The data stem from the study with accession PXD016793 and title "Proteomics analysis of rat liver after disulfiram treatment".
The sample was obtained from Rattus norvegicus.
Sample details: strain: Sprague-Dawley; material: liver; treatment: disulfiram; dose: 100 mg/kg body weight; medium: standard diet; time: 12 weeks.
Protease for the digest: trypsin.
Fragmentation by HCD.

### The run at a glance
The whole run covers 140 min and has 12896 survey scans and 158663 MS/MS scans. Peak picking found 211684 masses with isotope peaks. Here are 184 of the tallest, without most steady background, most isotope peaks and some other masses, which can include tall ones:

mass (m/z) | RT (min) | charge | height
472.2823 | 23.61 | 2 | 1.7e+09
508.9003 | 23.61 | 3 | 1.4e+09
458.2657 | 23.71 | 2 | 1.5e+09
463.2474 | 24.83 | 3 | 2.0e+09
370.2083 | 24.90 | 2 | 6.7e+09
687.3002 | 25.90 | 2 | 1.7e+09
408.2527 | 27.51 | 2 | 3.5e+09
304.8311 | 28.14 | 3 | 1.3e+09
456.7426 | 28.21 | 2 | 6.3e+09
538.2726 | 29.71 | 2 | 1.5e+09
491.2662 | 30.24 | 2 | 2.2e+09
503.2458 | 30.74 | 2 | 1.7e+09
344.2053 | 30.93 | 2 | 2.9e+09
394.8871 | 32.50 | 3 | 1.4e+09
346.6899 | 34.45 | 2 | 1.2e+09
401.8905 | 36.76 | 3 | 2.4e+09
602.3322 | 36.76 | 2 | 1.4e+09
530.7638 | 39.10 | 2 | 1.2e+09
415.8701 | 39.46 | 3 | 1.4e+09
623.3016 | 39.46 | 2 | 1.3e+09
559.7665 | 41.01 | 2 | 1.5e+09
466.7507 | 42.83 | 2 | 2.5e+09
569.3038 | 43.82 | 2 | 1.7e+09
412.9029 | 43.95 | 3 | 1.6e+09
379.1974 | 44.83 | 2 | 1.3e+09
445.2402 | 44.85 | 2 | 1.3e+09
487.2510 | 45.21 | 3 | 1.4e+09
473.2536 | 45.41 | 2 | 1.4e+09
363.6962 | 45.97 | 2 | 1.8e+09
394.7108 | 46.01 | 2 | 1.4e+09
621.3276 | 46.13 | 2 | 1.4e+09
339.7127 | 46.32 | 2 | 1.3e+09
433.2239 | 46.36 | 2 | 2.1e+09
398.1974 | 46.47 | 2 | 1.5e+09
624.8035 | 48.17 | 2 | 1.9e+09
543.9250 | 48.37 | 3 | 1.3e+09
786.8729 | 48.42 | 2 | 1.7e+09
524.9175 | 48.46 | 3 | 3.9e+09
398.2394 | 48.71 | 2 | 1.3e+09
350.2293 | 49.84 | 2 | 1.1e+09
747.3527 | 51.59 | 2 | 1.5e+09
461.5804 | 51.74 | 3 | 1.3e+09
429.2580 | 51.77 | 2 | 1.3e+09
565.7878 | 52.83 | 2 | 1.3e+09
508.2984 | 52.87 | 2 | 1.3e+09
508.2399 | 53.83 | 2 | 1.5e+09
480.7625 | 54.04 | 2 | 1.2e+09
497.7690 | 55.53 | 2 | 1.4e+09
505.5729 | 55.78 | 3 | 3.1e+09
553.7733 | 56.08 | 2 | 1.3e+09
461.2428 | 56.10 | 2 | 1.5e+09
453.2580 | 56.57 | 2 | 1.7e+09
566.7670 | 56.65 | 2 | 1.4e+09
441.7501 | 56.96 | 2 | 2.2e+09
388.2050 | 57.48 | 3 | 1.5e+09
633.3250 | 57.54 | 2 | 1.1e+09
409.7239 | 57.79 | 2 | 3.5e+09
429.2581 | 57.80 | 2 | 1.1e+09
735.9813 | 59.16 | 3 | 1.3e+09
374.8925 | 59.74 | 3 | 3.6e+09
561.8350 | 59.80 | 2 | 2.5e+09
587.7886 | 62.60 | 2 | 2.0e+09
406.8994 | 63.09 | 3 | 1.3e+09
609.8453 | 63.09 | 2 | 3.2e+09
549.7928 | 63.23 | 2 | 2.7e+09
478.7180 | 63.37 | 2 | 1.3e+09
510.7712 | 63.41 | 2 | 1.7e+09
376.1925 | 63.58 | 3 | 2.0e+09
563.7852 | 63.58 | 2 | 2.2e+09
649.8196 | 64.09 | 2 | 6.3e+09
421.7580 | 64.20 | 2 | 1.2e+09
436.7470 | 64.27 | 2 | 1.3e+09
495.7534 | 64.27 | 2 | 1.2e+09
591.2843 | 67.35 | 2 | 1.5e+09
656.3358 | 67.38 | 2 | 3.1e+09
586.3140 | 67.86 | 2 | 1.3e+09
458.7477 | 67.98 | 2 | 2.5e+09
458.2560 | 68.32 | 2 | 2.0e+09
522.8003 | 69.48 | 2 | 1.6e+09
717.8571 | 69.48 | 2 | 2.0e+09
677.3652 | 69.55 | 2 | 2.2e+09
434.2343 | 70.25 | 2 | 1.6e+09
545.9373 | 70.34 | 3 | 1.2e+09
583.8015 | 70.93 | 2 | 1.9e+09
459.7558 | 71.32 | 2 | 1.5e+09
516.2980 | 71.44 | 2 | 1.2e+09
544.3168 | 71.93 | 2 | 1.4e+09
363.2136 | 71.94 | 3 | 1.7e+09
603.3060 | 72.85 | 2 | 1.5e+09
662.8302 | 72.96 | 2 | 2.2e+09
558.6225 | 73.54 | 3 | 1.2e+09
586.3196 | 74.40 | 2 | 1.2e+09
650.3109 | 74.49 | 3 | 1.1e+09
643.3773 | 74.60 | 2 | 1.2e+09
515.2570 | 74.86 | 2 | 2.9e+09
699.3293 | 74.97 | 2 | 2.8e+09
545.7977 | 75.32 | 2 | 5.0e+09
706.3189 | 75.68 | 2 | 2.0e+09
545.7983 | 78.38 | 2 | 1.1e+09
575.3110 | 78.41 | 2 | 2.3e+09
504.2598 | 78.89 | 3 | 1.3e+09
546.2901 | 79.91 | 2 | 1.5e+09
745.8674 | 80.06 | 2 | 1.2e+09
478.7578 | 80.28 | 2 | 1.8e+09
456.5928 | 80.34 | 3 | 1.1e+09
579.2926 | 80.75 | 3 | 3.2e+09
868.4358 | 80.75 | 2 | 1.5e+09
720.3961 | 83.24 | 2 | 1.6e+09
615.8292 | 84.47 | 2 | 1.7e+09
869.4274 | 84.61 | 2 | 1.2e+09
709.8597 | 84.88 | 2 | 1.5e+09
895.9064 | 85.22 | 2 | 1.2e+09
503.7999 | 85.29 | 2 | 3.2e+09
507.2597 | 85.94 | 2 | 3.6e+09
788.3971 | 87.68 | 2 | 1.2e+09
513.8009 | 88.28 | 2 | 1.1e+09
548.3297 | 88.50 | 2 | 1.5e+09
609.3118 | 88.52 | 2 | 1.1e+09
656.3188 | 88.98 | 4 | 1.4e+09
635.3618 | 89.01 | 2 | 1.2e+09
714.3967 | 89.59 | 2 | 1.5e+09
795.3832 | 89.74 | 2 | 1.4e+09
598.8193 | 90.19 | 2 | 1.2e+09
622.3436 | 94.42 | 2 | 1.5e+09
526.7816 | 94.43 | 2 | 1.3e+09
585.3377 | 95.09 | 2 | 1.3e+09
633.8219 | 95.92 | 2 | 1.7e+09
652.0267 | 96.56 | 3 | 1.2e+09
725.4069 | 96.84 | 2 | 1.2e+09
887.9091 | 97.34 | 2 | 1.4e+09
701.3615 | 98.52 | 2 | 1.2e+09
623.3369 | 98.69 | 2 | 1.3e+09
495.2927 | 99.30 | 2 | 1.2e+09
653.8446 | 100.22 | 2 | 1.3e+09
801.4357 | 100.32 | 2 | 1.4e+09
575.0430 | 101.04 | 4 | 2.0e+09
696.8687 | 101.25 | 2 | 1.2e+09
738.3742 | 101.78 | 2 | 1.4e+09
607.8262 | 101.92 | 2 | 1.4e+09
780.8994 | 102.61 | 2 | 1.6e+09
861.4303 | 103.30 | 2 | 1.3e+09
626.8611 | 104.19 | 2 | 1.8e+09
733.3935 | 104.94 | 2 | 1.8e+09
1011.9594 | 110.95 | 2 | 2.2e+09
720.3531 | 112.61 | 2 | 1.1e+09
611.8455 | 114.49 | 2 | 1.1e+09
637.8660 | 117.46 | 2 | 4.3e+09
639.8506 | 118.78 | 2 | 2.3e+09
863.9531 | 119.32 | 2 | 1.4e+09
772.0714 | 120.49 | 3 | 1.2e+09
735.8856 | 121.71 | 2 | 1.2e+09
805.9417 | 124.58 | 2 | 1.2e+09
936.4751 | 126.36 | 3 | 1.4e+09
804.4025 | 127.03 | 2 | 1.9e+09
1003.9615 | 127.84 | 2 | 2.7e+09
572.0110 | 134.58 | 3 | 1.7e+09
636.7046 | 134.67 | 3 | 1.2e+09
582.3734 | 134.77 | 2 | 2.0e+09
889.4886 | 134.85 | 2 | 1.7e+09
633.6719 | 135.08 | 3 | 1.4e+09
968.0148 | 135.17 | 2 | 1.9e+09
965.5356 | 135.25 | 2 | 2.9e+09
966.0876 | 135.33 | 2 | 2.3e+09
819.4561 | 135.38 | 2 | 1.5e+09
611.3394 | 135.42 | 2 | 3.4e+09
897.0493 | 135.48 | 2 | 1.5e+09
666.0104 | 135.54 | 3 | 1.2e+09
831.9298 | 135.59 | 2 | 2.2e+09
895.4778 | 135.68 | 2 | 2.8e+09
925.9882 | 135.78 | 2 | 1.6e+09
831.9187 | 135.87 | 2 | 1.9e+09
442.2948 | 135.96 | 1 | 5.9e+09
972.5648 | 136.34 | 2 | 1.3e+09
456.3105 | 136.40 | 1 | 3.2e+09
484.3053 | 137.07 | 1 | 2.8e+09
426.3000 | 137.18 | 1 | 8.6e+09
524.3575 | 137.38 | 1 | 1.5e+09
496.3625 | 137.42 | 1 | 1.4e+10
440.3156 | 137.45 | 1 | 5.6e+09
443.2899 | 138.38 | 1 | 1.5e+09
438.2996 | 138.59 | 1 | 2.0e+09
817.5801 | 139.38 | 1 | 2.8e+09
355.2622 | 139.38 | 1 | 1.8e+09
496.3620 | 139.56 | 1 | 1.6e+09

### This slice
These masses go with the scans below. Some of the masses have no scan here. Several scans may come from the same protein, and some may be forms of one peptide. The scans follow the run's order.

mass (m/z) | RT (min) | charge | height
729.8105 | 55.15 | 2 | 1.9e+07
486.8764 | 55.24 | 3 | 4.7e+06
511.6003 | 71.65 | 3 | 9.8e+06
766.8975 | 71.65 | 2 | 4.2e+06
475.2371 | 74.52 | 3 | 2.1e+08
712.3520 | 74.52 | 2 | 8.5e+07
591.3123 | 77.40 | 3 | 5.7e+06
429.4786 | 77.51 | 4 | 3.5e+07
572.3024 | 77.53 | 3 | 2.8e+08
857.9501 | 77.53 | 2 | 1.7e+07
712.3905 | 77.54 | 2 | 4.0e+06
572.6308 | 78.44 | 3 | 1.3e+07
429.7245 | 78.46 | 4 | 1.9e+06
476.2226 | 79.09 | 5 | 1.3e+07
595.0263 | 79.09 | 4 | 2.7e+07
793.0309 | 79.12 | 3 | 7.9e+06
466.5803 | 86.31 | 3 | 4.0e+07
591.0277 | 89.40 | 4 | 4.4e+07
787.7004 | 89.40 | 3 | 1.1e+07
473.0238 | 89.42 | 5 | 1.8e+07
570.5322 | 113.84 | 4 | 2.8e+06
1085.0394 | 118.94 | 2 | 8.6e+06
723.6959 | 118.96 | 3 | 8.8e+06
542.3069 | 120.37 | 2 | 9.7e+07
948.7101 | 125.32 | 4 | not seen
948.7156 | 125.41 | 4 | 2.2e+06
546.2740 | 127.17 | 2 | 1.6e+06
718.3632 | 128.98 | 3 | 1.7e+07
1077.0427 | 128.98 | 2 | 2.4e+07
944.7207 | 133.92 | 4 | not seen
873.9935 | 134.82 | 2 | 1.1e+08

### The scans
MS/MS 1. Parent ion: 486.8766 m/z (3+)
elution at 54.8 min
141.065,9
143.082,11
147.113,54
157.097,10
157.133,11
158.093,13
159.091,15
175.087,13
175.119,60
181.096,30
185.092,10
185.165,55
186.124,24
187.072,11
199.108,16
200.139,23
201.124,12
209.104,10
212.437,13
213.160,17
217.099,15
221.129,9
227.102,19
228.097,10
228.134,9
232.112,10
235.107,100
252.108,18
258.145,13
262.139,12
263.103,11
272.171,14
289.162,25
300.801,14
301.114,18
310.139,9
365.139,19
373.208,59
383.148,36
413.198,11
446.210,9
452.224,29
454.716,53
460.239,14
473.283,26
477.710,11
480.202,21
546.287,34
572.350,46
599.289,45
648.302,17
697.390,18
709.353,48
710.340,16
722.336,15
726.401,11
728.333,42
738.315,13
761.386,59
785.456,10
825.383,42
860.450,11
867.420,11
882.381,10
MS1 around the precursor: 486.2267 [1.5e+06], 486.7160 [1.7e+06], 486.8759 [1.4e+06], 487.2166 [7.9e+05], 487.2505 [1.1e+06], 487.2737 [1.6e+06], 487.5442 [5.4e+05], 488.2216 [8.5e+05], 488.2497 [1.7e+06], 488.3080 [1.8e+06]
Possible sequences:
  HNMPPC[+57.0215]DFSPEK, 0.99
Protein: Alanine--glyoxylate aminotransferase 2, mitochondrial (Agxt2, Q64565)
Peaks accounted for: 147.11 -> y1 | 252.11 -> b2 | 258.15 -> y2-18 | 365.14 -> b3-18 | 373.21 -> y3 | 383.15 -> b3 | 460.24 -> y4 | 480.20 -> b4 | 722.34 -> y6

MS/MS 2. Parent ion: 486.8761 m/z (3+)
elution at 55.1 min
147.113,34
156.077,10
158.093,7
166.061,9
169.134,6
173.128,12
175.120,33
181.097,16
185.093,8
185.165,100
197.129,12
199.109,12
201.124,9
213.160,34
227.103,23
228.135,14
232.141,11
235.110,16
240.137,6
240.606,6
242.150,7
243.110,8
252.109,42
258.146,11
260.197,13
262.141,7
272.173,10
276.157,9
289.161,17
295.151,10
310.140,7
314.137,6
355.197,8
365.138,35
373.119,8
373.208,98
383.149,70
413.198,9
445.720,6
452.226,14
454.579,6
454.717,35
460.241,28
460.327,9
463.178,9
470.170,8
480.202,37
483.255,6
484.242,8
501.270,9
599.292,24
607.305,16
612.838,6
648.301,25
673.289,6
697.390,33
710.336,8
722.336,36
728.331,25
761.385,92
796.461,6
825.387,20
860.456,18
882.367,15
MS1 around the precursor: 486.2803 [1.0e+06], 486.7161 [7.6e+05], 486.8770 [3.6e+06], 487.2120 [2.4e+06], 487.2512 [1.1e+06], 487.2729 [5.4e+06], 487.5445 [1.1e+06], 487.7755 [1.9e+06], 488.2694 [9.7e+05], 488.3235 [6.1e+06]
Same precursor as scan 1 and at about the same time. Recurring here: scan 1's b2, b3, b4, y1, y3, y4 and y6.
Possible sequences:
  HNMPPC[+57.0215]DFSPEK, 0.99
Protein: Alanine--glyoxylate aminotransferase 2, mitochondrial (Agxt2, Q64565)
Peaks accounted for: 147.11 -> y1 | 240.61 -> b4^2 | 252.11 -> b2 | 258.15 -> y2-18 | 276.16 -> y2 | 295.15 -> y5-18^2 | 314.14 -> int(SPE) | 355.20 -> y3-18 | 365.14 -> b3-18 | 373.12 -> int(PC[+57.0215]D) | 373.21 -> y3 | 383.15 -> b3 | 460.24 -> y4 | 463.18 -> b4-17 | 470.17 -> int(PPC[+57.0215]D) | 480.20 -> b4 | 607.31 -> y5 | 722.34 -> y6 | 882.37 -> y7
Probably co-isolated: LVLM[+15.9949]QPEK/2 at m/z 487.27, with 213.16 -> b2 | 501.27 -> y4 | 648.30 -> y5 | 761.39 -> y6 | 860.46 -> y7

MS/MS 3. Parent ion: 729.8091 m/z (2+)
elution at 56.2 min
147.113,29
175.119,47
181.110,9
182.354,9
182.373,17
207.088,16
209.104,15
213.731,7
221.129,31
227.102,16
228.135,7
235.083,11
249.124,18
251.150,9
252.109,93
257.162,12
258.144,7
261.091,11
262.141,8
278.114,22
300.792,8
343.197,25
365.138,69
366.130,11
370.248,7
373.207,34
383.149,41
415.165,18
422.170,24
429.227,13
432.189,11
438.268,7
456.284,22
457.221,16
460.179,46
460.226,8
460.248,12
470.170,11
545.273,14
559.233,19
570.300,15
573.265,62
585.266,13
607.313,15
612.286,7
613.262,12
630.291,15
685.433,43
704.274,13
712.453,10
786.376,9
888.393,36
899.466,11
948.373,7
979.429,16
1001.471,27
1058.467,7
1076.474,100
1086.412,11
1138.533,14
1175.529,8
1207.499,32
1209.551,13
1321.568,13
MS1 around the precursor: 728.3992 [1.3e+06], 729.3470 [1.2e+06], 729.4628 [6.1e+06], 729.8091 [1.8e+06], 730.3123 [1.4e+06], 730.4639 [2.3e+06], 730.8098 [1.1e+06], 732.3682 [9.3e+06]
The same neutral mass as scan 2, at another charge. Shared peaks include that scan's b2, b3, y1, y3 and y5.
Possible sequences:
  HNMPPC[+57.0215]DFSPEK, 0.99
Protein: Alanine--glyoxylate aminotransferase 2, mitochondrial (Agxt2, Q64565)
Peaks accounted for: 147.11 -> y1 | 235.08 -> b2-17 | 252.11 -> b2 | 258.14 -> y2-18 | 365.14 -> b3-18 | 373.21 -> y3 | 383.15 -> b3 | 470.17 -> int(PPC[+57.0215]D) | 607.31 -> y5 | 704.27 -> int(PPC[+57.0215]DFS) | 979.43 -> y8 | 1058.47 -> y9-18 | 1076.47 -> y9 | 1086.41 -> b9 | 1207.50 -> y10 | 1321.57 -> y11

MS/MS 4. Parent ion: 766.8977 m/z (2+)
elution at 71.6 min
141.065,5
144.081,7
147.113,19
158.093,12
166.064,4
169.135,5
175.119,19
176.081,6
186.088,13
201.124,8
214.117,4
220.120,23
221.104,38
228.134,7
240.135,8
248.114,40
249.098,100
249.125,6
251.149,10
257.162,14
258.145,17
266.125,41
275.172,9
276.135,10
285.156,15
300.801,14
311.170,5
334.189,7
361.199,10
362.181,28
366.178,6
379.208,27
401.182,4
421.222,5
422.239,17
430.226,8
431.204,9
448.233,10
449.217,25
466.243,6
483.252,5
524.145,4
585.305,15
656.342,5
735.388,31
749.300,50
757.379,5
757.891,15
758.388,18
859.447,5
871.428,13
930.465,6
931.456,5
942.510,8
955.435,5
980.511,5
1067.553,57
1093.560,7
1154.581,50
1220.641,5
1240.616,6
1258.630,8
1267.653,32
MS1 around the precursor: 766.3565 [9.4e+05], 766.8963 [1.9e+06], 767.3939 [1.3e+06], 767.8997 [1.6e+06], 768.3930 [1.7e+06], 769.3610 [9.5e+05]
Possible sequences:
  QHLSPVNTAYFQK, 0.99
Protein: Alanine--glyoxylate aminotransferase 2, mitochondrial (Agxt2, Q64565)
Peaks accounted for: 147.11 -> y1 | 201.12 -> int(LS) | 214.12 -> int(VN) | 248.11 -> b2-18 | 249.10 -> b2-17 | 251.15 -> int(HL) | 257.16 -> y2-18 | 258.15 -> y2-17 | 266.13 -> b2 | 275.17 -> y2 | 276.14 -> int(FQ) | 311.17 -> int(PVN) | 361.20 -> b3-18 | 362.18 -> b3-17 | 379.21 -> b3 | 422.24 -> y3 | 430.23 -> b8-18^2 | 448.23 -> b4-18 | 449.22 -> b4-17 | 466.24 -> b4 | 585.31 -> y4 | 656.34 -> y5 | 757.38 -> y6 | 757.89 -> precursor-18^2 | 758.39 -> precursor-17^2 | 859.45 -> b8-18 | 871.43 -> y7 | 930.47 -> b9-18 | 931.46 -> b9-17 | 1067.55 -> y9 | 1093.56 -> b10-18 | 1154.58 -> y10 | 1240.62 -> b11-18 | 1258.63 -> b11 | 1267.65 -> y11

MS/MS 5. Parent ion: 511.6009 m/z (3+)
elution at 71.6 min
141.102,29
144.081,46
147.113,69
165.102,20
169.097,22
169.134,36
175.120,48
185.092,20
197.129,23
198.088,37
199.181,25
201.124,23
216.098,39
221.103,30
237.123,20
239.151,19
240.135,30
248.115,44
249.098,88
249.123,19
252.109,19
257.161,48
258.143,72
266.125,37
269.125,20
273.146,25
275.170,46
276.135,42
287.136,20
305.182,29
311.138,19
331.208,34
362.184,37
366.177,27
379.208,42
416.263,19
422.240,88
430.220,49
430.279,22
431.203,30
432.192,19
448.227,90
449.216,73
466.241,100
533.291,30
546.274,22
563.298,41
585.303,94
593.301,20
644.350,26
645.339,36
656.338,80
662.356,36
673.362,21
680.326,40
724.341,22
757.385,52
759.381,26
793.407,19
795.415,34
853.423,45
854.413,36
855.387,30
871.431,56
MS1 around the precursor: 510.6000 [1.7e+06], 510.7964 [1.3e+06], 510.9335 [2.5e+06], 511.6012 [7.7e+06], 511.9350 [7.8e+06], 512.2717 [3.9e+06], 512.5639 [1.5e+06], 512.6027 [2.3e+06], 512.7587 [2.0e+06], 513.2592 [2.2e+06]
Same neutral mass as scan 4, in a different charge state and at about the same time. The peaks in common include scan 4's b4, y1, y2, y3, y4, y5, y6 and y7.
Possible sequences:
  QHLSPVNTAYFQK, 0.99
Protein: Alanine--glyoxylate aminotransferase 2, mitochondrial (Agxt2, Q64565)
Peaks accounted for: 147.11 -> y1 | 169.13 -> int(PV-28) | 185.09 -> int(SP) | 197.13 -> int(PV) | 198.09 -> int(NT-18) | 201.12 -> int(LS) | 216.10 -> int(NT) | 248.12 -> b2-18 | 249.10 -> b2-17 | 257.16 -> y2-18 | 258.14 -> y2-17 | 266.13 -> b2 | 269.13 -> int(NTA-18) | 273.15 -> b5-18^2 | 275.17 -> y2 | 276.14 -> int(FQ) | 287.14 -> int(NTA) | 311.14 -> int(YF) | 362.18 -> b3-17 | 379.21 -> b3 | 422.24 -> y3 | 430.22 -> b8-18^2 | 448.23 -> b4-18 | 449.22 -> b4-17 | 466.24 -> b4 | 546.27 -> b5-17 | 563.30 -> b5 | 585.30 -> y4 | 644.35 -> b6-18 | 645.34 -> b6-17 | 656.34 -> y5 | 662.36 -> b6 | 757.39 -> y6 | 759.38 -> b7-17 | 853.42 -> y7-18 | 854.41 -> y7-17 | 871.43 -> y7

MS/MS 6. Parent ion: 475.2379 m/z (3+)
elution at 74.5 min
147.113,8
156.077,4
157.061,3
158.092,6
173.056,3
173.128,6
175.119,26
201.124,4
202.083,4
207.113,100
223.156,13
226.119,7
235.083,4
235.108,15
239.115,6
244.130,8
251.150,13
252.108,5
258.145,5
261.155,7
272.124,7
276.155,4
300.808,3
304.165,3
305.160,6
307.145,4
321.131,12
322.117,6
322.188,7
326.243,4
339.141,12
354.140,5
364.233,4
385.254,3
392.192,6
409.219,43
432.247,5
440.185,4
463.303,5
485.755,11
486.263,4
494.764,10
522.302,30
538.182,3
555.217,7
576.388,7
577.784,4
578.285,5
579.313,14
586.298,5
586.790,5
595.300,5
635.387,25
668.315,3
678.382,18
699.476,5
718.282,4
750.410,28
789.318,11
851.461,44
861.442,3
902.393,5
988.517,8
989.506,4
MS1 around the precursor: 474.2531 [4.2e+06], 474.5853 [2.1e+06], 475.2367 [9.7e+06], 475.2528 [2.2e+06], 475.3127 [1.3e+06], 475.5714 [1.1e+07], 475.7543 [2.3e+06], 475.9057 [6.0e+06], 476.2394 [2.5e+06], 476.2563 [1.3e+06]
Possible sequences:
  AYSNHTDIISFR, 0.99
Protein: Alanine--glyoxylate aminotransferase 2, mitochondrial (Agxt2, Q64565)
Peaks accounted for: 158.09 -> y1-17 | 173.13 -> int(IS-28) | 175.12 -> y1 | 201.12 -> int(IS) | 202.08 -> int(SN) | 207.11 -> a2 | 235.11 -> b2 | 239.12 -> int(HT) | 252.11 -> int(NH) | 305.16 -> y2-17 | 321.13 -> int(SNH-18) | 322.19 -> y2 | 339.14 -> int(SNH) | 354.14 -> int(HTD) | 392.19 -> y3-17 | 409.22 -> y3 | 440.19 -> int(SNHT) | 485.76 -> y8-18^2 | 494.76 -> y8^2 | 522.30 -> y4 | 586.30 -> y10-18^2 | 586.79 -> y10-17^2 | 595.30 -> y10^2 | 635.39 -> y5 | 668.32 -> y11-17^2 | 750.41 -> y6 | 789.32 -> b7 | 851.46 -> y7 | 902.39 -> b8 | 988.52 -> y8

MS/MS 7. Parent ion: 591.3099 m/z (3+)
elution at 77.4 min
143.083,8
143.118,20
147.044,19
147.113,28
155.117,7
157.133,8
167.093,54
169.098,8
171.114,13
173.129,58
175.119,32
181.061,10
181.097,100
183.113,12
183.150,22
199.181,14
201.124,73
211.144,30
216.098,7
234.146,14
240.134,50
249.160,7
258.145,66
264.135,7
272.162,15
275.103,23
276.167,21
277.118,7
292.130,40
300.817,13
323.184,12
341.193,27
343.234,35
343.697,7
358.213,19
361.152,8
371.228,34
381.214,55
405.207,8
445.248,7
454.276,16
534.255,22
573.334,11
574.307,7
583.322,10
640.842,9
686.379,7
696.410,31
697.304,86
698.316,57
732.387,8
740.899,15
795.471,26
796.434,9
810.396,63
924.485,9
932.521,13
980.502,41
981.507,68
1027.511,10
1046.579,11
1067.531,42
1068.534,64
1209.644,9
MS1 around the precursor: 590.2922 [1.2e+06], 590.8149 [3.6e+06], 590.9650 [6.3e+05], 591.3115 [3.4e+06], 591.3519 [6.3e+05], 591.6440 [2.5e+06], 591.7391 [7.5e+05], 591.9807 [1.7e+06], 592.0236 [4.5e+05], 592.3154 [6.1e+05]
Possible sequences:
  YQSLAYNHVLEIH[+57.0215]K, 0.90
Protein: Alanine--glyoxylate aminotransferase 2, mitochondrial (Agxt2, Q64565)
Peaks accounted for: 147.11 -> y1 | 264.14 -> a2 | 275.10 -> b2-17 | 292.13 -> b2 | 323.18 -> y2-18 | 341.19 -> y2 | 361.15 -> b3-18 | 454.28 -> y3 | 583.32 -> y4 | 640.84 -> y10^2 | 696.41 -> y5 | 732.39 -> y12-17^2 | 740.90 -> y12^2 | 795.47 -> y6 | 932.52 -> y7 | 1046.58 -> y8 | 1209.64 -> y9

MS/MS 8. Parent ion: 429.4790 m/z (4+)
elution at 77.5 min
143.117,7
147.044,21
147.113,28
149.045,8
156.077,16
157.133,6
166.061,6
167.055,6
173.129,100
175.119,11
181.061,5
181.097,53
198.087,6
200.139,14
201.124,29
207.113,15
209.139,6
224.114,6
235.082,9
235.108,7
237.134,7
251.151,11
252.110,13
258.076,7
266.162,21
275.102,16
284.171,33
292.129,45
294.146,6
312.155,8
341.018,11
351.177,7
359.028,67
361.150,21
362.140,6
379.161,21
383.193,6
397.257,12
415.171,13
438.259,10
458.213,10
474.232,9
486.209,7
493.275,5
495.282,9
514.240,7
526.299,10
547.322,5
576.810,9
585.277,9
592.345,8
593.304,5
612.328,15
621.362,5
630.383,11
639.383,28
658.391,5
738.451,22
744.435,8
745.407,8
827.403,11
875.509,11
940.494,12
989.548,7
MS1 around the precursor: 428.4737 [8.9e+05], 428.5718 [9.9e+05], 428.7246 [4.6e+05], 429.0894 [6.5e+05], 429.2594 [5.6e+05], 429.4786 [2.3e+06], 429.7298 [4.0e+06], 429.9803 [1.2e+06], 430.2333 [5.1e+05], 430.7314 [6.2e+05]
Compared with scan 7, this peptide measures about 57.02 Da lighter. The peaks in common include that scan's b2 and y1. Shifted by that mass: scan 7's y2 to 284.17, y3 to 397.26, y4 to 526.30, y5 to 639.38, y6 to 738.45.
Possible sequences:
  YQSLAYNHVLEIHK, 0.99
Protein: Alanine--glyoxylate aminotransferase 2, mitochondrial (Agxt2, Q64565)
Peaks accounted for: 147.11 -> y1 | 266.16 -> y2-18 | 275.10 -> b2-17 | 284.17 -> y2 | 292.13 -> b2 | 351.18 -> int(NHV) | 361.15 -> b3-18 | 379.16 -> b3 | 397.26 -> y3 | 415.17 -> int(YNH) | 438.26 -> y7^2 | 474.23 -> b4-18 | 486.21 -> int(AYNH) | 493.28 -> int(LEIH) | 495.28 -> y8^2 | 514.24 -> int(YNHV) | 526.30 -> y4 | 576.81 -> y9^2 | 612.33 -> y10^2 | 639.38 -> y5 | 738.45 -> y6 | 875.51 -> y7 | 989.55 -> y8

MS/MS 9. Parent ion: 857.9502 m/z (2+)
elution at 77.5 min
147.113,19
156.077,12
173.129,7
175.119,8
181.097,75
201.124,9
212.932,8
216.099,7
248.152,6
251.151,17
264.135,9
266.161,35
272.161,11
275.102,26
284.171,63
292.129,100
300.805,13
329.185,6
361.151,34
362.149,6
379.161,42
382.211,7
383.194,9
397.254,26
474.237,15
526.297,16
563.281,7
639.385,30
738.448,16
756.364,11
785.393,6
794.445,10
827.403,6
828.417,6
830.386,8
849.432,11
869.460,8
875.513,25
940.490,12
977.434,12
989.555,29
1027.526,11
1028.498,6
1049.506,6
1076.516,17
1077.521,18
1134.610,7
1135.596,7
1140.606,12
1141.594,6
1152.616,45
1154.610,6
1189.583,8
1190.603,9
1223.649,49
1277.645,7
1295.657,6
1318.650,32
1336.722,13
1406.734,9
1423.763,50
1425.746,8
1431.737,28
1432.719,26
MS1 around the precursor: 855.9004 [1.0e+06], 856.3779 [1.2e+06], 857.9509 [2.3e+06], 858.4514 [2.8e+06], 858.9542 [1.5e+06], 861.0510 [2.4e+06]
Same neutral mass as scan 8, at another charge and at about the same time. The peaks in common include that scan's y1, y2, y3, y4, y5, y6, y7 and y8.
Possible sequences:
  YQSLAYNHVLEIHK, 0.99
Protein: Alanine--glyoxylate aminotransferase 2, mitochondrial (Agxt2, Q64565)
Peaks accounted for: 147.11 -> y1 | 173.13 -> int(SL-28) | 201.12 -> int(SL) | 216.10 -> int(QS) | 251.15 -> int(IH) | 264.14 -> a2 | 266.16 -> y2-18 | 272.16 -> int(SLA) | 275.10 -> b2-17 | 284.17 -> y2 | 292.13 -> b2 | 361.15 -> b3-18 | 379.16 -> b3 | 397.25 -> y3 | 474.24 -> b4-18 | 526.30 -> y4 | 563.28 -> b5 | 639.39 -> y5 | 738.45 -> y6 | 849.43 -> precursor-17^2 | 875.51 -> y7 | 977.43 -> b8 | 989.56 -> y8 | 1076.52 -> b9 | 1077.52 -> b9 iso1 | 1134.61 -> y9-18 | 1135.60 -> y9-17 | 1152.62 -> y9 | 1189.58 -> b10 | 1223.65 -> y10 | 1318.65 -> b11 | 1336.72 -> y11 | 1406.73 -> y12-17 | 1423.76 -> y12 | 1431.74 -> b12

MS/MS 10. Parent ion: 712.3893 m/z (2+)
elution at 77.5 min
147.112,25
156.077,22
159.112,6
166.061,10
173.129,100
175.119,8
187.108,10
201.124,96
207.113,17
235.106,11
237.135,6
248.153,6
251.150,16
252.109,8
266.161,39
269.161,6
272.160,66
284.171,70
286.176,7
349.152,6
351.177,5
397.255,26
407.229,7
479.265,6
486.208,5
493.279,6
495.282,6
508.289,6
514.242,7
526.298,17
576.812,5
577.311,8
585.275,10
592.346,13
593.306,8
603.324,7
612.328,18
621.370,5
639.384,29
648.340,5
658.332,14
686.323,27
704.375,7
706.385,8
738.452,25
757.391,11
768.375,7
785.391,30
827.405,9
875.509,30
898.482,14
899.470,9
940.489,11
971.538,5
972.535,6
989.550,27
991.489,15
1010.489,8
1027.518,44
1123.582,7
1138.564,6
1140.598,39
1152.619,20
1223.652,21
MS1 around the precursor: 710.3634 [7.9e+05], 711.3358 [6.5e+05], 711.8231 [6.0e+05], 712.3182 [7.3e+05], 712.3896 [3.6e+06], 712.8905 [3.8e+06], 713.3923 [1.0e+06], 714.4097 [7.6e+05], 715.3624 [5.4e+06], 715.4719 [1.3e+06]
Relative to scan 9, the neutral mass is about 291.12 Da lighter. The two peak together, so the shorter may have broken off the longer in the ion source. Shared peaks include scan 9's y3, y4, y5, y6, y7, y8, y9 and y10. Moved by the same mass: scan 9's b5 to 272.16 (b3 here), b8 to 686.32 (b6 here), b9 to 785.39 (b7 here), b10 to 898.48 (b8 here), b11 to 1027.52 (b9 here).
Possible sequences:
  SLAYNHVLEIHK, 0.99
Protein: Alanine--glyoxylate aminotransferase 2, mitochondrial (Agxt2, Q64565)
Peaks accounted for: 147.11 -> y1 | 173.13 -> a2 | 201.12 -> b2 | 207.11 -> int(AY-28) | 235.11 -> int(AY) | 237.14 -> int(HV) | 251.15 -> int(IH) | 252.11 -> int(NH) | 266.16 -> y2-18 | 272.16 -> b3 | 284.17 -> y2 | 349.15 -> int(AYN) | 351.18 -> int(NHV) | 397.26 -> y3 | 479.27 -> int(HVLE) | 486.21 -> int(AYNH) | 493.28 -> int(LEIH) | 495.28 -> y8^2 | 508.29 -> y4-18 | 514.24 -> int(YNHV) | 526.30 -> y4 | 576.81 -> y9^2 | 603.32 -> y10-18^2 | 612.33 -> y10^2 | 621.37 -> y5-18 | 639.38 -> y5 | 658.33 -> a6 | 686.32 -> b6 | 738.45 -> y6 | 768.38 -> b7-17 | 785.39 -> b7 | 875.51 -> y7 | 898.48 -> b8 | 971.54 -> y8-18 | 972.54 -> y8-17 | 989.55 -> y8 | 1010.49 -> b9-17 | 1027.52 -> b9 | 1123.58 -> b10-17 | 1140.60 -> b10 | 1152.62 -> y9 | 1223.65 -> y10

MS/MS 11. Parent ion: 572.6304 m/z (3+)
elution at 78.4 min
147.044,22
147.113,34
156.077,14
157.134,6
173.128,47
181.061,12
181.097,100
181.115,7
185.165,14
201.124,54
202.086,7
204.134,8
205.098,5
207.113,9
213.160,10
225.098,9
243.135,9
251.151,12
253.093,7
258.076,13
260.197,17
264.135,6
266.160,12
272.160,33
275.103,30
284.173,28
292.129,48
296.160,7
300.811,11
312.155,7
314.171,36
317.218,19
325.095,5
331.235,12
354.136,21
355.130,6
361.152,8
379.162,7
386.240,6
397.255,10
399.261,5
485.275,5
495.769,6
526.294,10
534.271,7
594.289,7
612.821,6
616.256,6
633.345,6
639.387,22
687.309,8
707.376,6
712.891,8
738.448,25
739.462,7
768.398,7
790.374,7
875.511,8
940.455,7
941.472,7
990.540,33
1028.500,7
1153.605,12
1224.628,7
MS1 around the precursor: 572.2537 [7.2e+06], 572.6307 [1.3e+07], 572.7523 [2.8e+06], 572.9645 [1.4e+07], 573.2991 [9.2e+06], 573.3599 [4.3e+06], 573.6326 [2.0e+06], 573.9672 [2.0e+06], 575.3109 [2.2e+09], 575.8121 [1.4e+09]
Against scan 8, the neutral mass is about 0.98 Da heavier. Recurring here: scan 8's b3, y1, y2, y3, y4, y5, y6 and y7. Moved by the same mass, divided by the ion's charge: that scan's y8 to 990.54, y8^2 to 495.77, y10^2 to 612.82.
Possible sequences:
  YQSLAYN[+0.9840]HVLEIHK, 0.99
Protein: Alanine--glyoxylate aminotransferase 2, mitochondrial (Agxt2, Q64565)
Peaks accounted for: 147.11 -> y1 | 264.14 -> a2 | 266.16 -> y2-18 | 272.16 -> int(SLA) | 275.10 -> b2-17 | 284.17 -> y2 | 292.13 -> b2 | 361.15 -> b3-18 | 379.16 -> b3 | 397.26 -> y3 | 495.77 -> y8^2 | 526.29 -> y4 | 612.82 -> y10^2 | 639.39 -> y5 | 712.89 -> y12^2 | 738.45 -> y6 | 768.40 -> y13-17^2 | 875.51 -> y7 | 990.54 -> y8 | 1153.61 -> y9 | 1224.63 -> y10

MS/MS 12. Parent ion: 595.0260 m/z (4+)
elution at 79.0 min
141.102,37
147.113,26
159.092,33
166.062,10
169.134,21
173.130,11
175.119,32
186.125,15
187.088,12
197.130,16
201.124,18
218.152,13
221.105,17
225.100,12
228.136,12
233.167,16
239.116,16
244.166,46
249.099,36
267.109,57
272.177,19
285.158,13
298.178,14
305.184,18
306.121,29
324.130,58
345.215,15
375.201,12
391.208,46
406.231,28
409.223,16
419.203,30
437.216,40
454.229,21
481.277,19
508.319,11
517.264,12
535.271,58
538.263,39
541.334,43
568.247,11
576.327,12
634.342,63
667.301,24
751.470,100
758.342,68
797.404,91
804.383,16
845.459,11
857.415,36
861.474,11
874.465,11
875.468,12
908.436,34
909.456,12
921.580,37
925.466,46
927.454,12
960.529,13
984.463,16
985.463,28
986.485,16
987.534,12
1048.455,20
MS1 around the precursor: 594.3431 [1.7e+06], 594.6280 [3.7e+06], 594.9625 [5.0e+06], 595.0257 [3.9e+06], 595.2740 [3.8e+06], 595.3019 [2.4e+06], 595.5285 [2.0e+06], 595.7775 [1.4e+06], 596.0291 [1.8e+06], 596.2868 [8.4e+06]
Possible sequences:
  LWHTSSVFFHSPM[+15.9949]HEYAER, 0.90
Protein: Alanine--glyoxylate aminotransferase 2, mitochondrial (Agxt2, Q64565)
Peaks accounted for: 159.09 -> W immonium | 175.12 -> y1 | 272.18 -> a2 | 375.20 -> y3 | 538.26 -> y4 | 568.25 -> y9^2 | 667.30 -> y5 | 1048.46 -> y8
Probably co-isolated: GKAEEWGVQYVETSAK/3 at m/z 594.63, with 147.11 -> y1 | 186.13 -> b2 | 218.15 -> y2 | 305.18 -> y3 | 406.23 -> y4 | 535.27 -> y5 | 634.34 -> y6 | 797.40 -> y7 | 857.42 -> b8 | 925.47 -> y8

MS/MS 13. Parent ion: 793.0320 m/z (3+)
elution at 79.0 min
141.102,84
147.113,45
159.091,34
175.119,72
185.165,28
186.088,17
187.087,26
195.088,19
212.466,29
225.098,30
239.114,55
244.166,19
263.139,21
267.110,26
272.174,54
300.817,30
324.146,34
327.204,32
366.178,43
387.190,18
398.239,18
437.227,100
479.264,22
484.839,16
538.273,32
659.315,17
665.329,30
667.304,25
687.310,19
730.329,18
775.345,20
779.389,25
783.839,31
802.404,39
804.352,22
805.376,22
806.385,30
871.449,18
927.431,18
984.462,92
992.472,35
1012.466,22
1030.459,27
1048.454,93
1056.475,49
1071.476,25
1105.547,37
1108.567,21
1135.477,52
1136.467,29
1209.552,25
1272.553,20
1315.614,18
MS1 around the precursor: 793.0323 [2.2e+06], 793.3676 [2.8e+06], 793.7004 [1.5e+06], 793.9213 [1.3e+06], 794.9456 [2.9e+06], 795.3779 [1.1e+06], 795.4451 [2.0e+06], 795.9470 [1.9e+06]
Same neutral mass as scan 12, at another charge and at about the same time. Shared peaks include scan 12's y1, y5 and y8.
Possible sequences:
  LWHTSSVFFHSPM[+15.9949]HEYAER, 0.99
Protein: Alanine--glyoxylate aminotransferase 2, mitochondrial (Agxt2, Q64565)
Peaks accounted for: 159.09 -> W immonium | 175.12 -> y1 | 272.17 -> a2 | 437.23 -> b3 | 538.27 -> b4 | 665.33 -> b11^2 | 667.30 -> y5 | 775.35 -> y12-17^2 | 783.84 -> y12^2 | 804.35 -> y6 | 1030.46 -> y8-18 | 1048.45 -> y8 | 1105.55 -> b9 | 1135.48 -> y9 | 1272.55 -> y10

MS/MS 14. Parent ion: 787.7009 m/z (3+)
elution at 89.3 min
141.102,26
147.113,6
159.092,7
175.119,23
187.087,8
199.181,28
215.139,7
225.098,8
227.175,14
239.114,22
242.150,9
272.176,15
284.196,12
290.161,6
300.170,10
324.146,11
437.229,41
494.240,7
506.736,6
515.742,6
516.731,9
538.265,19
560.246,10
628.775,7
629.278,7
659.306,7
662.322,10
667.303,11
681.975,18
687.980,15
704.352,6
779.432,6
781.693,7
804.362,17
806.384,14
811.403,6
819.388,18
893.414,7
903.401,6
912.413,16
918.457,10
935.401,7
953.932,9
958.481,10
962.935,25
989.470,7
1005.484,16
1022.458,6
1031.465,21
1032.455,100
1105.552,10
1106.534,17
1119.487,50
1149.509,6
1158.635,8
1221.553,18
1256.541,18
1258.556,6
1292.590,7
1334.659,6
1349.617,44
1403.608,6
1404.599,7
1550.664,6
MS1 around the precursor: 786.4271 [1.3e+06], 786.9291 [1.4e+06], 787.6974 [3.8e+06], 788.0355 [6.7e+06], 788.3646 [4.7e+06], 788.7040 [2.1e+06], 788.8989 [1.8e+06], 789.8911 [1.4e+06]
Against scan 13, the neutral mass is about 15.99 Da lighter. Recurring here: scan 13's b3, b9, y1, y5 and y6. Moved by the same mass: scan 13's y8 to 1032.46, y9 to 1119.49, y10 to 1256.54.
Possible sequences:
  LWHTSSVFFHSPMHEYAER, 0.99
Protein: Alanine--glyoxylate aminotransferase 2, mitochondrial (Agxt2, Q64565)
Peaks accounted for: 159.09 -> W immonium | 175.12 -> y1 | 225.10 -> int(HS) | 239.11 -> int(HT) | 272.18 -> a2 | 300.17 -> b2 | 324.15 -> int(WH) | 437.23 -> b3 | 516.73 -> y8^2 | 538.27 -> y4 | 560.25 -> y9^2 | 628.78 -> y10^2 | 629.28 -> y10^2 iso1 | 667.30 -> y5 | 687.98 -> y17^3 | 781.69 -> precursor-18^3 | 804.36 -> y6 | 811.40 -> b7 | 903.40 -> b15-18^2 | 912.41 -> b15^2 | 935.40 -> y7 | 953.93 -> y16-18^2 | 958.48 -> b8 | 962.94 -> y16^2 | 1022.46 -> y17-18^2 | 1031.47 -> y17^2 | 1032.46 -> y8 | 1105.55 -> b9 | 1119.49 -> y9 | 1256.54 -> y10 | 1403.61 -> y11 | 1550.66 -> y12
Probably co-isolated: ILGADTSVDLEETGR/2 at m/z 788.40, with 227.18 -> b2 | 284.20 -> b3 | 704.35 -> y6 | 819.39 -> y7 | 918.46 -> y8 | 1005.48 -> y9 | 1106.53 -> y10 | 1221.55 -> y11 | 1292.59 -> y12 | 1349.62 -> y13

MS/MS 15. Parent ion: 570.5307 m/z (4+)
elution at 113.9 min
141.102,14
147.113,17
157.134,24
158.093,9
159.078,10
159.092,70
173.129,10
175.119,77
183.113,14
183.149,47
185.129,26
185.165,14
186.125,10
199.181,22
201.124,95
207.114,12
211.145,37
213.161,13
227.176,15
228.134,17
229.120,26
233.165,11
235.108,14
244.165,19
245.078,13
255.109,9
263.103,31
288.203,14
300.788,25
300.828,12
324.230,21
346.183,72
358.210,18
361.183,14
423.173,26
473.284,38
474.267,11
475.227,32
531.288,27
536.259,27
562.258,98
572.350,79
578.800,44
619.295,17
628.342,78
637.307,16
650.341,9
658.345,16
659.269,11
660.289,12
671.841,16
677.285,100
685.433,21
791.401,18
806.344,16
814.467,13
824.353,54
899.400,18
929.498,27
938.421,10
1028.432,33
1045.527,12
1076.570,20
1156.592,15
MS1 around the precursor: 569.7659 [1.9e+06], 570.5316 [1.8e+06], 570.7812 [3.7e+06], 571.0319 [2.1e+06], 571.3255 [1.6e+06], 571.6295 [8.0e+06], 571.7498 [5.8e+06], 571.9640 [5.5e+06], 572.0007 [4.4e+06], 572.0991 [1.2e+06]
Possible sequences:
  PLLLHQGHMEWLFDSEGNR, 0.99
Protein: Alanine--glyoxylate aminotransferase 2, mitochondrial (Agxt2, Q64565)
Peaks accounted for: 158.09 -> y1-17 | 159.09 -> W immonium | 175.12 -> y1 | 183.15 -> a2 | 199.18 -> int(LL-28) | 211.15 -> b2 | 227.18 -> int(LL) | 235.11 -> int(FD-28) | 263.10 -> int(FD) | 324.23 -> b3 | 346.18 -> y3 | 475.23 -> y4 | 562.26 -> y5 | 578.80 -> b10^2 | 659.27 -> y6-18 | 671.84 -> b11^2 | 677.29 -> y6 | 806.34 -> y7-18 | 824.35 -> y7 | 1156.59 -> b10

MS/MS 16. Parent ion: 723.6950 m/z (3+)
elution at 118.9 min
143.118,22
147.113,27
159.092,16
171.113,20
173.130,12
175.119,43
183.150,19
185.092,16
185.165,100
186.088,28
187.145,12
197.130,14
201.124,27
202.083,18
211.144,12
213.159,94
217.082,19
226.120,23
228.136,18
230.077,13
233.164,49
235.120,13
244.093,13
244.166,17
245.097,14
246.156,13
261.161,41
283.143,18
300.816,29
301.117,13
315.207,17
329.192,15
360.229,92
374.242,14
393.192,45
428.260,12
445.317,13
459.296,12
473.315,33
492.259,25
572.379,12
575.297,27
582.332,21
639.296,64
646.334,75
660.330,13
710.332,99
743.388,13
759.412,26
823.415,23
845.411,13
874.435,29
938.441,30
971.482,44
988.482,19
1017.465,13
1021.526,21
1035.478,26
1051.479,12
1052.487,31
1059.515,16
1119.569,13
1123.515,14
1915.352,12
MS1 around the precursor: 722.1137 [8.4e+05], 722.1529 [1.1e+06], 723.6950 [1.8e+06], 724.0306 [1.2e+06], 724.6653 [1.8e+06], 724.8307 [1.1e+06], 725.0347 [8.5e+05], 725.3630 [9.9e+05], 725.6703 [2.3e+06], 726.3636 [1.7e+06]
Possible sequences:
  VIFLVNSGSEANDLAM[+15.9949]VM[+15.9949]AR, 0.99
Protein: Alanine--glyoxylate aminotransferase 2, mitochondrial (Agxt2, Q64565)
Peaks accounted for: 175.12 -> y1 | 185.17 -> a2 | 186.09 -> int(AN) | 202.08 -> int(NS) | 213.16 -> b2 | 217.08 -> int(SE) | 230.08 -> int(ND) | 233.16 -> int(IF-28) | 246.16 -> y2 | 261.16 -> int(IF) | 301.12 -> int(AND) | 329.19 -> y3-64 | 360.23 -> b3 | 374.24 -> int(IFL) | 393.19 -> y3 | 428.26 -> y4-64 | 445.32 -> a4 | 473.32 -> b4 | 492.26 -> y4 | 572.38 -> b5 | 575.30 -> y5-64 | 639.30 -> y5 | 646.33 -> y6-64 | 710.33 -> y6 | 759.41 -> y7-64 | 823.42 -> y7 | 938.44 -> y8 | 988.48 -> y9-64 | 1052.49 -> y9 | 1123.52 -> y10

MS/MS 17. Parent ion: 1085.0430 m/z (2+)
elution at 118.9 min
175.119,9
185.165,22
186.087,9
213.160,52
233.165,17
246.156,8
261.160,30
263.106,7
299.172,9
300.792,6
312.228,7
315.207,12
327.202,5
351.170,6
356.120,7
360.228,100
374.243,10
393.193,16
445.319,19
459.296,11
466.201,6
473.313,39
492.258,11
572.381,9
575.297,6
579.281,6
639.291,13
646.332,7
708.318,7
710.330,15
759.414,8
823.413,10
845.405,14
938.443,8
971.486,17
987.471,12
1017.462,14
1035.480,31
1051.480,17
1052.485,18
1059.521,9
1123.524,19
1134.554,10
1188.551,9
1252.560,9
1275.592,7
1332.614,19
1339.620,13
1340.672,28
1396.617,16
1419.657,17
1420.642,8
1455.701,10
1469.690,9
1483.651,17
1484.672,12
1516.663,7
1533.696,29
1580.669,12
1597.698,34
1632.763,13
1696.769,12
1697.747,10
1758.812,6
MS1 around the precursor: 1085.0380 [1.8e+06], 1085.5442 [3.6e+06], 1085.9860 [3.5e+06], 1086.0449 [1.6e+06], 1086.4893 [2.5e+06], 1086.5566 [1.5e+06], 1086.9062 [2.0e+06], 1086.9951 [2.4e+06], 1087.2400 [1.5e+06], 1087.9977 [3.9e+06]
The same neutral mass as scan 16, at another charge and at about the same time. Shared peaks include that scan's y3, y4, y5, y6, y7, y8, y9 and y10.
Possible sequences:
  VIFLVNSGSEANDLAM[+15.9949]VM[+15.9949]AR, 0.99
Protein: Alanine--glyoxylate aminotransferase 2, mitochondrial (Agxt2, Q64565)
Peaks accounted for: 175.12 -> y1 | 185.17 -> a2 | 186.09 -> int(AN) | 213.16 -> b2 | 233.17 -> int(IF-28) | 246.16 -> y2 | 261.16 -> int(IF) | 327.20 -> int(LVN) | 360.23 -> b3 | 374.24 -> int(IFL) | 393.19 -> y3 | 445.32 -> a4 | 473.31 -> b4 | 492.26 -> y4 | 572.38 -> b5 | 575.30 -> y5-64 | 639.29 -> y5 | 646.33 -> y6-64 | 710.33 -> y6 | 759.41 -> y7-64 | 823.41 -> y7 | 938.44 -> y8 | 1052.49 -> y9 | 1059.52 -> y10-64 | 1123.52 -> y10 | 1252.56 -> y11 | 1275.59 -> y12-64 | 1332.61 -> y13-64 | 1396.62 -> y13 | 1419.66 -> y14-64 | 1483.65 -> y14 | 1533.70 -> y15-64 | 1580.67 -> y15-17 | 1597.70 -> y15 | 1632.76 -> y16-64 | 1696.77 -> y16

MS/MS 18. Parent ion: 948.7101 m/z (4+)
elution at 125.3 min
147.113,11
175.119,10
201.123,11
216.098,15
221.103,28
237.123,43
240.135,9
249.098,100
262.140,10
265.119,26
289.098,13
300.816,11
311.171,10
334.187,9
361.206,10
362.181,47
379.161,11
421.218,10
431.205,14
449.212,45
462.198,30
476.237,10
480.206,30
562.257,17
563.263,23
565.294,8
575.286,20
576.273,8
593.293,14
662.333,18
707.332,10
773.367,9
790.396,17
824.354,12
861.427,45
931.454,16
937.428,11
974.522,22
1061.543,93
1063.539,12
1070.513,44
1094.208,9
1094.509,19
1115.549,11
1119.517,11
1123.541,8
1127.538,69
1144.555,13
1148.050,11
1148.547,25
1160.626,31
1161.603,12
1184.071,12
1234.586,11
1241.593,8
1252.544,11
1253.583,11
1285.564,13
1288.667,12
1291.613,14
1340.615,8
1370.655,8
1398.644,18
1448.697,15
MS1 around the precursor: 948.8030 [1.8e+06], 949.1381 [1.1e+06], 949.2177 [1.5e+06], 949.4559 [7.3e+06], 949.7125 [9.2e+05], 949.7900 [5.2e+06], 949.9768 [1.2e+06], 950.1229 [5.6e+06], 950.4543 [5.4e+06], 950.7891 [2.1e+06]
Compared with scan 15, the neutral mass is about 1512.72 Da heavier. Shared peaks include scan 15's y1, y5 and y7.
Possible sequences:
  [-17.0265]-QHLSPVNTAYFQKPLLLHQGHM[+15.9949]EWLFDSEGNR, 0.90
Protein: Alanine--glyoxylate aminotransferase 2, mitochondrial (Agxt2, Q64565)
Peaks accounted for: 175.12 -> y1 | 221.10 -> a2 | 249.10 -> b2 | 311.17 -> int(PVN) | 334.19 -> a3 | 362.18 -> b3 | 421.22 -> a4 | 431.21 -> b4-18 | 449.21 -> b4 | 562.26 -> y5 | 824.35 -> y7 | 931.45 -> b9 | 937.43 -> y8 | 1094.51 -> b10 | 1148.05 -> y19^2 | 1148.55 -> y19^2 iso1 | 1241.59 -> b11 | 1252.54 -> y10

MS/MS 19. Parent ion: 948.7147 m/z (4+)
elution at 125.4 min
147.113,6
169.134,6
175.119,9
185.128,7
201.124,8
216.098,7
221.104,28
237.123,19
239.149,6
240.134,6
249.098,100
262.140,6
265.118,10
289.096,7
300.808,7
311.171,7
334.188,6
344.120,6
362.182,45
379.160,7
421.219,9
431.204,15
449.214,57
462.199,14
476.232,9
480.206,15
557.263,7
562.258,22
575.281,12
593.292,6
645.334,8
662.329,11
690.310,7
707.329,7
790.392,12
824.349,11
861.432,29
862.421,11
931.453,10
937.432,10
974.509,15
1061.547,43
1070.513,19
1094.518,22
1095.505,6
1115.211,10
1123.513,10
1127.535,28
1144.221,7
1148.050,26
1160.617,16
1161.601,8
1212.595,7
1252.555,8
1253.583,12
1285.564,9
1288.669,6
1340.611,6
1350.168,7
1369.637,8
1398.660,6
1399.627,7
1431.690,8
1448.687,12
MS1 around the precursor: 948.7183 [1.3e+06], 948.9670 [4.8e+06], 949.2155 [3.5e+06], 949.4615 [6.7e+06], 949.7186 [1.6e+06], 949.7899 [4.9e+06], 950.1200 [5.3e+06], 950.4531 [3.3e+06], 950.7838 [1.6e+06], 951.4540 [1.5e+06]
Same precursor as scan 18 and at about the same time. The peaks in common include scan 18's b9, b10, y1, y5, y7, y8, y10 and y19^2.
Possible sequences:
  [-17.0265]-QHLSPVNTAYFQKPLLLHQGHM[+15.9949]EWLFDSEGNR, 0.90
Protein: Alanine--glyoxylate aminotransferase 2, mitochondrial (Agxt2, Q64565)
Peaks accounted for: 175.12 -> y1 | 201.12 -> int(LS) | 216.10 -> int(NT) | 221.10 -> a2 | 249.10 -> b2 | 311.17 -> int(PVN) | 334.19 -> a3 | 362.18 -> b3 | 421.22 -> a4 | 431.20 -> b4-18 | 449.21 -> b4 | 562.26 -> y5 | 645.33 -> b6 | 824.35 -> y7 | 931.45 -> b9 | 937.43 -> y8 | 1094.52 -> b10 | 1115.21 -> y28^3 | 1123.51 -> y9 | 1144.22 -> y29^3 | 1148.05 -> y19^2 | 1252.56 -> y10 | 1369.64 -> b12

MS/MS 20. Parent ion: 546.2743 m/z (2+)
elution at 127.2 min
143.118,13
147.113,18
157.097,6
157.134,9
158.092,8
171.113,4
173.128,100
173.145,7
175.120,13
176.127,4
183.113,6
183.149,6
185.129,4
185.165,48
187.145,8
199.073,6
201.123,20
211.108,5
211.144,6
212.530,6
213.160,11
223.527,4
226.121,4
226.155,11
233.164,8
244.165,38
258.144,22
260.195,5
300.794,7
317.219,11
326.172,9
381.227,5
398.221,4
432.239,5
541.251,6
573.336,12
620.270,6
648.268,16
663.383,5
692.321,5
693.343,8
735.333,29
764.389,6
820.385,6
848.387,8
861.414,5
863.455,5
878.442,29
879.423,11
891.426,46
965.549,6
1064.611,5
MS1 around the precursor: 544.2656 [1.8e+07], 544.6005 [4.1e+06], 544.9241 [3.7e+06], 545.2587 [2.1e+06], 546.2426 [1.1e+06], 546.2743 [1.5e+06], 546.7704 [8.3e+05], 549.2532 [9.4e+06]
Possible sequences:
  TVGVGHC[+57.0215]HPK, 0.99
Protein: Alanine--glyoxylate aminotransferase 2, mitochondrial (Agxt2, Q64565)
Peaks accounted for: 147.11 -> y1 | 157.10 -> int(VG) | 173.13 -> a2 | 183.11 -> b2-18 | 201.12 -> b2 | 226.16 -> y2-18 | 244.17 -> y2 | 258.14 -> b3 | 381.23 -> y3 | 541.25 -> y4 | 735.33 -> y6 | 820.39 -> a8 | 848.39 -> b8 | 891.43 -> y8

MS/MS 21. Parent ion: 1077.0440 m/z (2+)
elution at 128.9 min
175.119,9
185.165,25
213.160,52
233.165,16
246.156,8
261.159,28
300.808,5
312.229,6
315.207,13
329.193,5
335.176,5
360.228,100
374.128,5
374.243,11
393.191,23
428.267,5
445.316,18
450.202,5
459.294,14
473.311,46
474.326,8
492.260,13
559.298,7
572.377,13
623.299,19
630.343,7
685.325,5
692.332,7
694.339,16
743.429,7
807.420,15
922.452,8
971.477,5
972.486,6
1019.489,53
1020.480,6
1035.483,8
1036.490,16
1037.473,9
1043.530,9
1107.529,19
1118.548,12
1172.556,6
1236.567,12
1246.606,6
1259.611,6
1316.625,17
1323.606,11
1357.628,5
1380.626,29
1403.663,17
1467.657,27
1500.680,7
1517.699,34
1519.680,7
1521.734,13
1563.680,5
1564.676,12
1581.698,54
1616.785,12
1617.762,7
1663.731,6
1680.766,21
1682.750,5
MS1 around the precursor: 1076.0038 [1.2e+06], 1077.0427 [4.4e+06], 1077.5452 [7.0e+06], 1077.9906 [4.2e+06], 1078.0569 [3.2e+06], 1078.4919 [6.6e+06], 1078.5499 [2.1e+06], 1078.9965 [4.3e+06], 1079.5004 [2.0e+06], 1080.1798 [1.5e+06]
Relative to scan 16, this peptide measures about 15.99 Da lighter. Recurring here: that scan's b2, b3, b4, b5, y1, y2, y3 and y4. Moved by the same mass: that scan's y5 to 623.30, y6 to 694.34, y7 to 807.42, y8 to 922.45, y9 to 1036.49.
Possible sequences:
  VIFLVNSGSEANDLAMVM[+15.9949]AR, 0.99
Protein: Alanine--glyoxylate aminotransferase 2, mitochondrial (Agxt2, Q64565)
Peaks accounted for: 175.12 -> y1 | 185.17 -> a2 | 213.16 -> b2 | 233.17 -> int(IF-28) | 246.16 -> y2 | 261.16 -> int(IF) | 329.19 -> y3-64 | 360.23 -> b3 | 374.24 -> int(IFL) | 393.19 -> y3 | 445.32 -> a4 | 473.31 -> b4 | 492.26 -> y4 | 559.30 -> y5-64 | 572.38 -> b5 | 623.30 -> y5 | 630.34 -> y6-64 | 694.34 -> y6 | 807.42 -> y7 | 922.45 -> y8 | 972.49 -> y9-64 | 1036.49 -> y9 | 1043.53 -> y10-64 | 1107.53 -> y10 | 1236.57 -> y11 | 1259.61 -> y12-64 | 1316.63 -> y13-64 | 1323.61 -> y12 | 1380.63 -> y13 | 1403.66 -> y14-64 | 1467.66 -> y14 | 1517.70 -> y15-64 | 1563.68 -> y15-18 | 1564.68 -> y15-17 | 1581.70 -> y15 | 1663.73 -> y16-17 | 1680.77 -> y16

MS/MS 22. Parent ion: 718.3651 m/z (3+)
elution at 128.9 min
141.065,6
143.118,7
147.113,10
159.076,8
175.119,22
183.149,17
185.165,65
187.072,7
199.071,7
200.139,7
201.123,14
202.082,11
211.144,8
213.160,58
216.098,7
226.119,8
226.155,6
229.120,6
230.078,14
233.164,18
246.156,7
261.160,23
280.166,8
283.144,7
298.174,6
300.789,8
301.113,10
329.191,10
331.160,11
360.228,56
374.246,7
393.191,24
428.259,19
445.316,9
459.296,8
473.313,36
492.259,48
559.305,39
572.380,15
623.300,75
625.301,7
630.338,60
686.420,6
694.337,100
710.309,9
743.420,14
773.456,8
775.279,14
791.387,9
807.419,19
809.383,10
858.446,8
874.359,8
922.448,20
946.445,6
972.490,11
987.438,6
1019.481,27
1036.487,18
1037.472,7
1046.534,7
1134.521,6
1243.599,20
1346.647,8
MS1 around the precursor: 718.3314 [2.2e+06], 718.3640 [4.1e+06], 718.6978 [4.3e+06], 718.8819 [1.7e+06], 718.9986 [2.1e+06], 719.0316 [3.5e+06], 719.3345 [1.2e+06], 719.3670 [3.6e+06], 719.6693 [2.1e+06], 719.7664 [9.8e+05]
Same neutral mass as scan 21, in a different charge state and at about the same time. The peaks in common include that scan's y2, y3, y4, y5, y6, y7, y8 and y9.
Possible sequences:
  VIFLVNSGSEANDLAMVM[+15.9949]AR, 0.99
Protein: Alanine--glyoxylate aminotransferase 2, mitochondrial (Agxt2, Q64565)
Peaks accounted for: 175.12 -> y1 | 185.17 -> a2 | 201.12 -> int(DL-28) | 202.08 -> int(NS) | 213.16 -> b2 | 229.12 -> int(DL) | 230.08 -> int(ND) | 233.16 -> int(IF-28) | 246.16 -> y2 | 261.16 -> int(IF) | 301.11 -> int(AND) | 329.19 -> y3-64 | 360.23 -> b3 | 374.25 -> int(IFL) | 393.19 -> y3 | 428.26 -> y4-64 | 445.32 -> a4 | 473.31 -> b4 | 492.26 -> y4 | 559.31 -> y5-64 | 572.38 -> b5 | 623.30 -> y5 | 630.34 -> y6-64 | 686.42 -> b6 | 694.34 -> y6 | 743.42 -> y7-64 | 773.46 -> b7 | 807.42 -> y7 | 858.45 -> y8-64 | 922.45 -> y8 | 972.49 -> y9-64 | 1036.49 -> y9 | 1346.65 -> b13

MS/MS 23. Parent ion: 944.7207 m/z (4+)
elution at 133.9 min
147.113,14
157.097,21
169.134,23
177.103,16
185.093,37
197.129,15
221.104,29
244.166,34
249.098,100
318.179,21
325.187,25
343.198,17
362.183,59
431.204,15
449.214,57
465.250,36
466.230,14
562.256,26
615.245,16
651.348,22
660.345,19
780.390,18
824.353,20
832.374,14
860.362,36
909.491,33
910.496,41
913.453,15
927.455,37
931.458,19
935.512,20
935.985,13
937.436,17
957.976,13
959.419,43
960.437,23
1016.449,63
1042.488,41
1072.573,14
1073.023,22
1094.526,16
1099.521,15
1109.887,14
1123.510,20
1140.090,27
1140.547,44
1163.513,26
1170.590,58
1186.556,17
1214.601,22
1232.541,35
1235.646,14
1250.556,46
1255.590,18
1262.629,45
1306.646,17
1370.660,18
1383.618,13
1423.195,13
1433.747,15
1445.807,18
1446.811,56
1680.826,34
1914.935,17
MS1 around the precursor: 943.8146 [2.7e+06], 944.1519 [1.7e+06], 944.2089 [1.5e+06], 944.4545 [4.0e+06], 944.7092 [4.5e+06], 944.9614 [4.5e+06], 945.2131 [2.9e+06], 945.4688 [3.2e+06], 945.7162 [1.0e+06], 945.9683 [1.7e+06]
Compared with scan 18, the neutral mass is about 15.96 Da lighter. The peaks in common include scan 18's b2, b3, b4, b9, b10, y5, y7 and y8.
Possible sequences:
  [-17.0265]-QHLSPVNTAYFQKPLLLHQGHMEWLFDSEGNR, 0.90
Protein: Alanine--glyoxylate aminotransferase 2, mitochondrial (Agxt2, Q64565)
Peaks accounted for: 221.10 -> a2 | 249.10 -> b2 | 362.18 -> b3 | 431.20 -> b4-18 | 449.21 -> b4 | 466.23 -> b9^2 | 562.26 -> y5 | 824.35 -> y7 | 913.45 -> b9-18 | 931.46 -> b9 | 937.44 -> y8 | 1094.53 -> b10 | 1109.89 -> y28^3 | 1123.51 -> y9 | 1262.63 -> b22^2 | 1383.62 -> y11 | 1423.20 -> y23^2

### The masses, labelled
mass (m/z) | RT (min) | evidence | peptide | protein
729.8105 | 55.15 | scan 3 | HNMPPC[+57.0215]DFSPEK | Agxt2
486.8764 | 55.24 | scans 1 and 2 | HNMPPC[+57.0215]DFSPEK | Agxt2
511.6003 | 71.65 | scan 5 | QHLSPVNTAYFQK | Agxt2
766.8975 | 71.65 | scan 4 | QHLSPVNTAYFQK | Agxt2
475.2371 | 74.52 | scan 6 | AYSNHTDIISFR | Agxt2
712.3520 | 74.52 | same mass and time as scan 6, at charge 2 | AYSNHTDIISFR | Agxt2
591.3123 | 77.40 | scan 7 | YQSLAYNHVLEIH[+57.0215]K | Agxt2
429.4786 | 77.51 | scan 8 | YQSLAYNHVLEIHK | Agxt2
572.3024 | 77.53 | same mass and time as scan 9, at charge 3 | YQSLAYNHVLEIHK | Agxt2
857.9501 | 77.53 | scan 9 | YQSLAYNHVLEIHK | Agxt2
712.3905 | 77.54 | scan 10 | SLAYNHVLEIHK | Agxt2
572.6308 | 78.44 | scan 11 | YQSLAYN[+0.9840]HVLEIHK | Agxt2
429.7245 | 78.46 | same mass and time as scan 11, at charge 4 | YQSLAYN[+0.9840]HVLEIHK | Agxt2
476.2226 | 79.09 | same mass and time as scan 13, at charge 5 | LWHTSSVFFHSPM[+15.9949]HEYAER | Agxt2
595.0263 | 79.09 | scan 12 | LWHTSSVFFHSPM[+15.9949]HEYAER | Agxt2
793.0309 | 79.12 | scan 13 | LWHTSSVFFHSPM[+15.9949]HEYAER | Agxt2
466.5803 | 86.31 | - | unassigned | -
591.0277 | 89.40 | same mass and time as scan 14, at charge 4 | LWHTSSVFFHSPMHEYAER | Agxt2
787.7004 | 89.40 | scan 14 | LWHTSSVFFHSPMHEYAER | Agxt2
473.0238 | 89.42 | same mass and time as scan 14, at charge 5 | LWHTSSVFFHSPMHEYAER | Agxt2
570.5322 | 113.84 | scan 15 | PLLLHQGHMEWLFDSEGNR | Agxt2
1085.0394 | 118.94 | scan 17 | VIFLVNSGSEANDLAM[+15.9949]VM[+15.9949]AR | Agxt2
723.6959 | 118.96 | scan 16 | VIFLVNSGSEANDLAM[+15.9949]VM[+15.9949]AR | Agxt2
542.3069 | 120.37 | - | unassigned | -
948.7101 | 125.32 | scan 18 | [-17.0265]-QHLSPVNTAYFQKPLLLHQGHM[+15.9949]EWLFDSEGNR | Agxt2
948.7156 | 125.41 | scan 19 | [-17.0265]-QHLSPVNTAYFQKPLLLHQGHM[+15.9949]EWLFDSEGNR | Agxt2
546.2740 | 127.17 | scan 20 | TVGVGHC[+57.0215]HPK | Agxt2
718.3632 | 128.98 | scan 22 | VIFLVNSGSEANDLAMVM[+15.9949]AR | Agxt2
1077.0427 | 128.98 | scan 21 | VIFLVNSGSEANDLAMVM[+15.9949]AR | Agxt2
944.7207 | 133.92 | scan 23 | [-17.0265]-QHLSPVNTAYFQKPLLLHQGHMEWLFDSEGNR | Agxt2
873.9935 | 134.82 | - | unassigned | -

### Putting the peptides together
- Scans 1, 2, 3, 4, 5, 6, 7, 8, 9, 10, 11, 12, 13, 14, 15, 16, 17, 18, 19, 20, 21, 22 and 23: 10 peptides of Alanine--glyoxylate aminotransferase 2, mitochondrial (Agxt2, Q64565). These scans cover residues 44-101, 111-120, 132-150 and 161-192 of its 512 residues.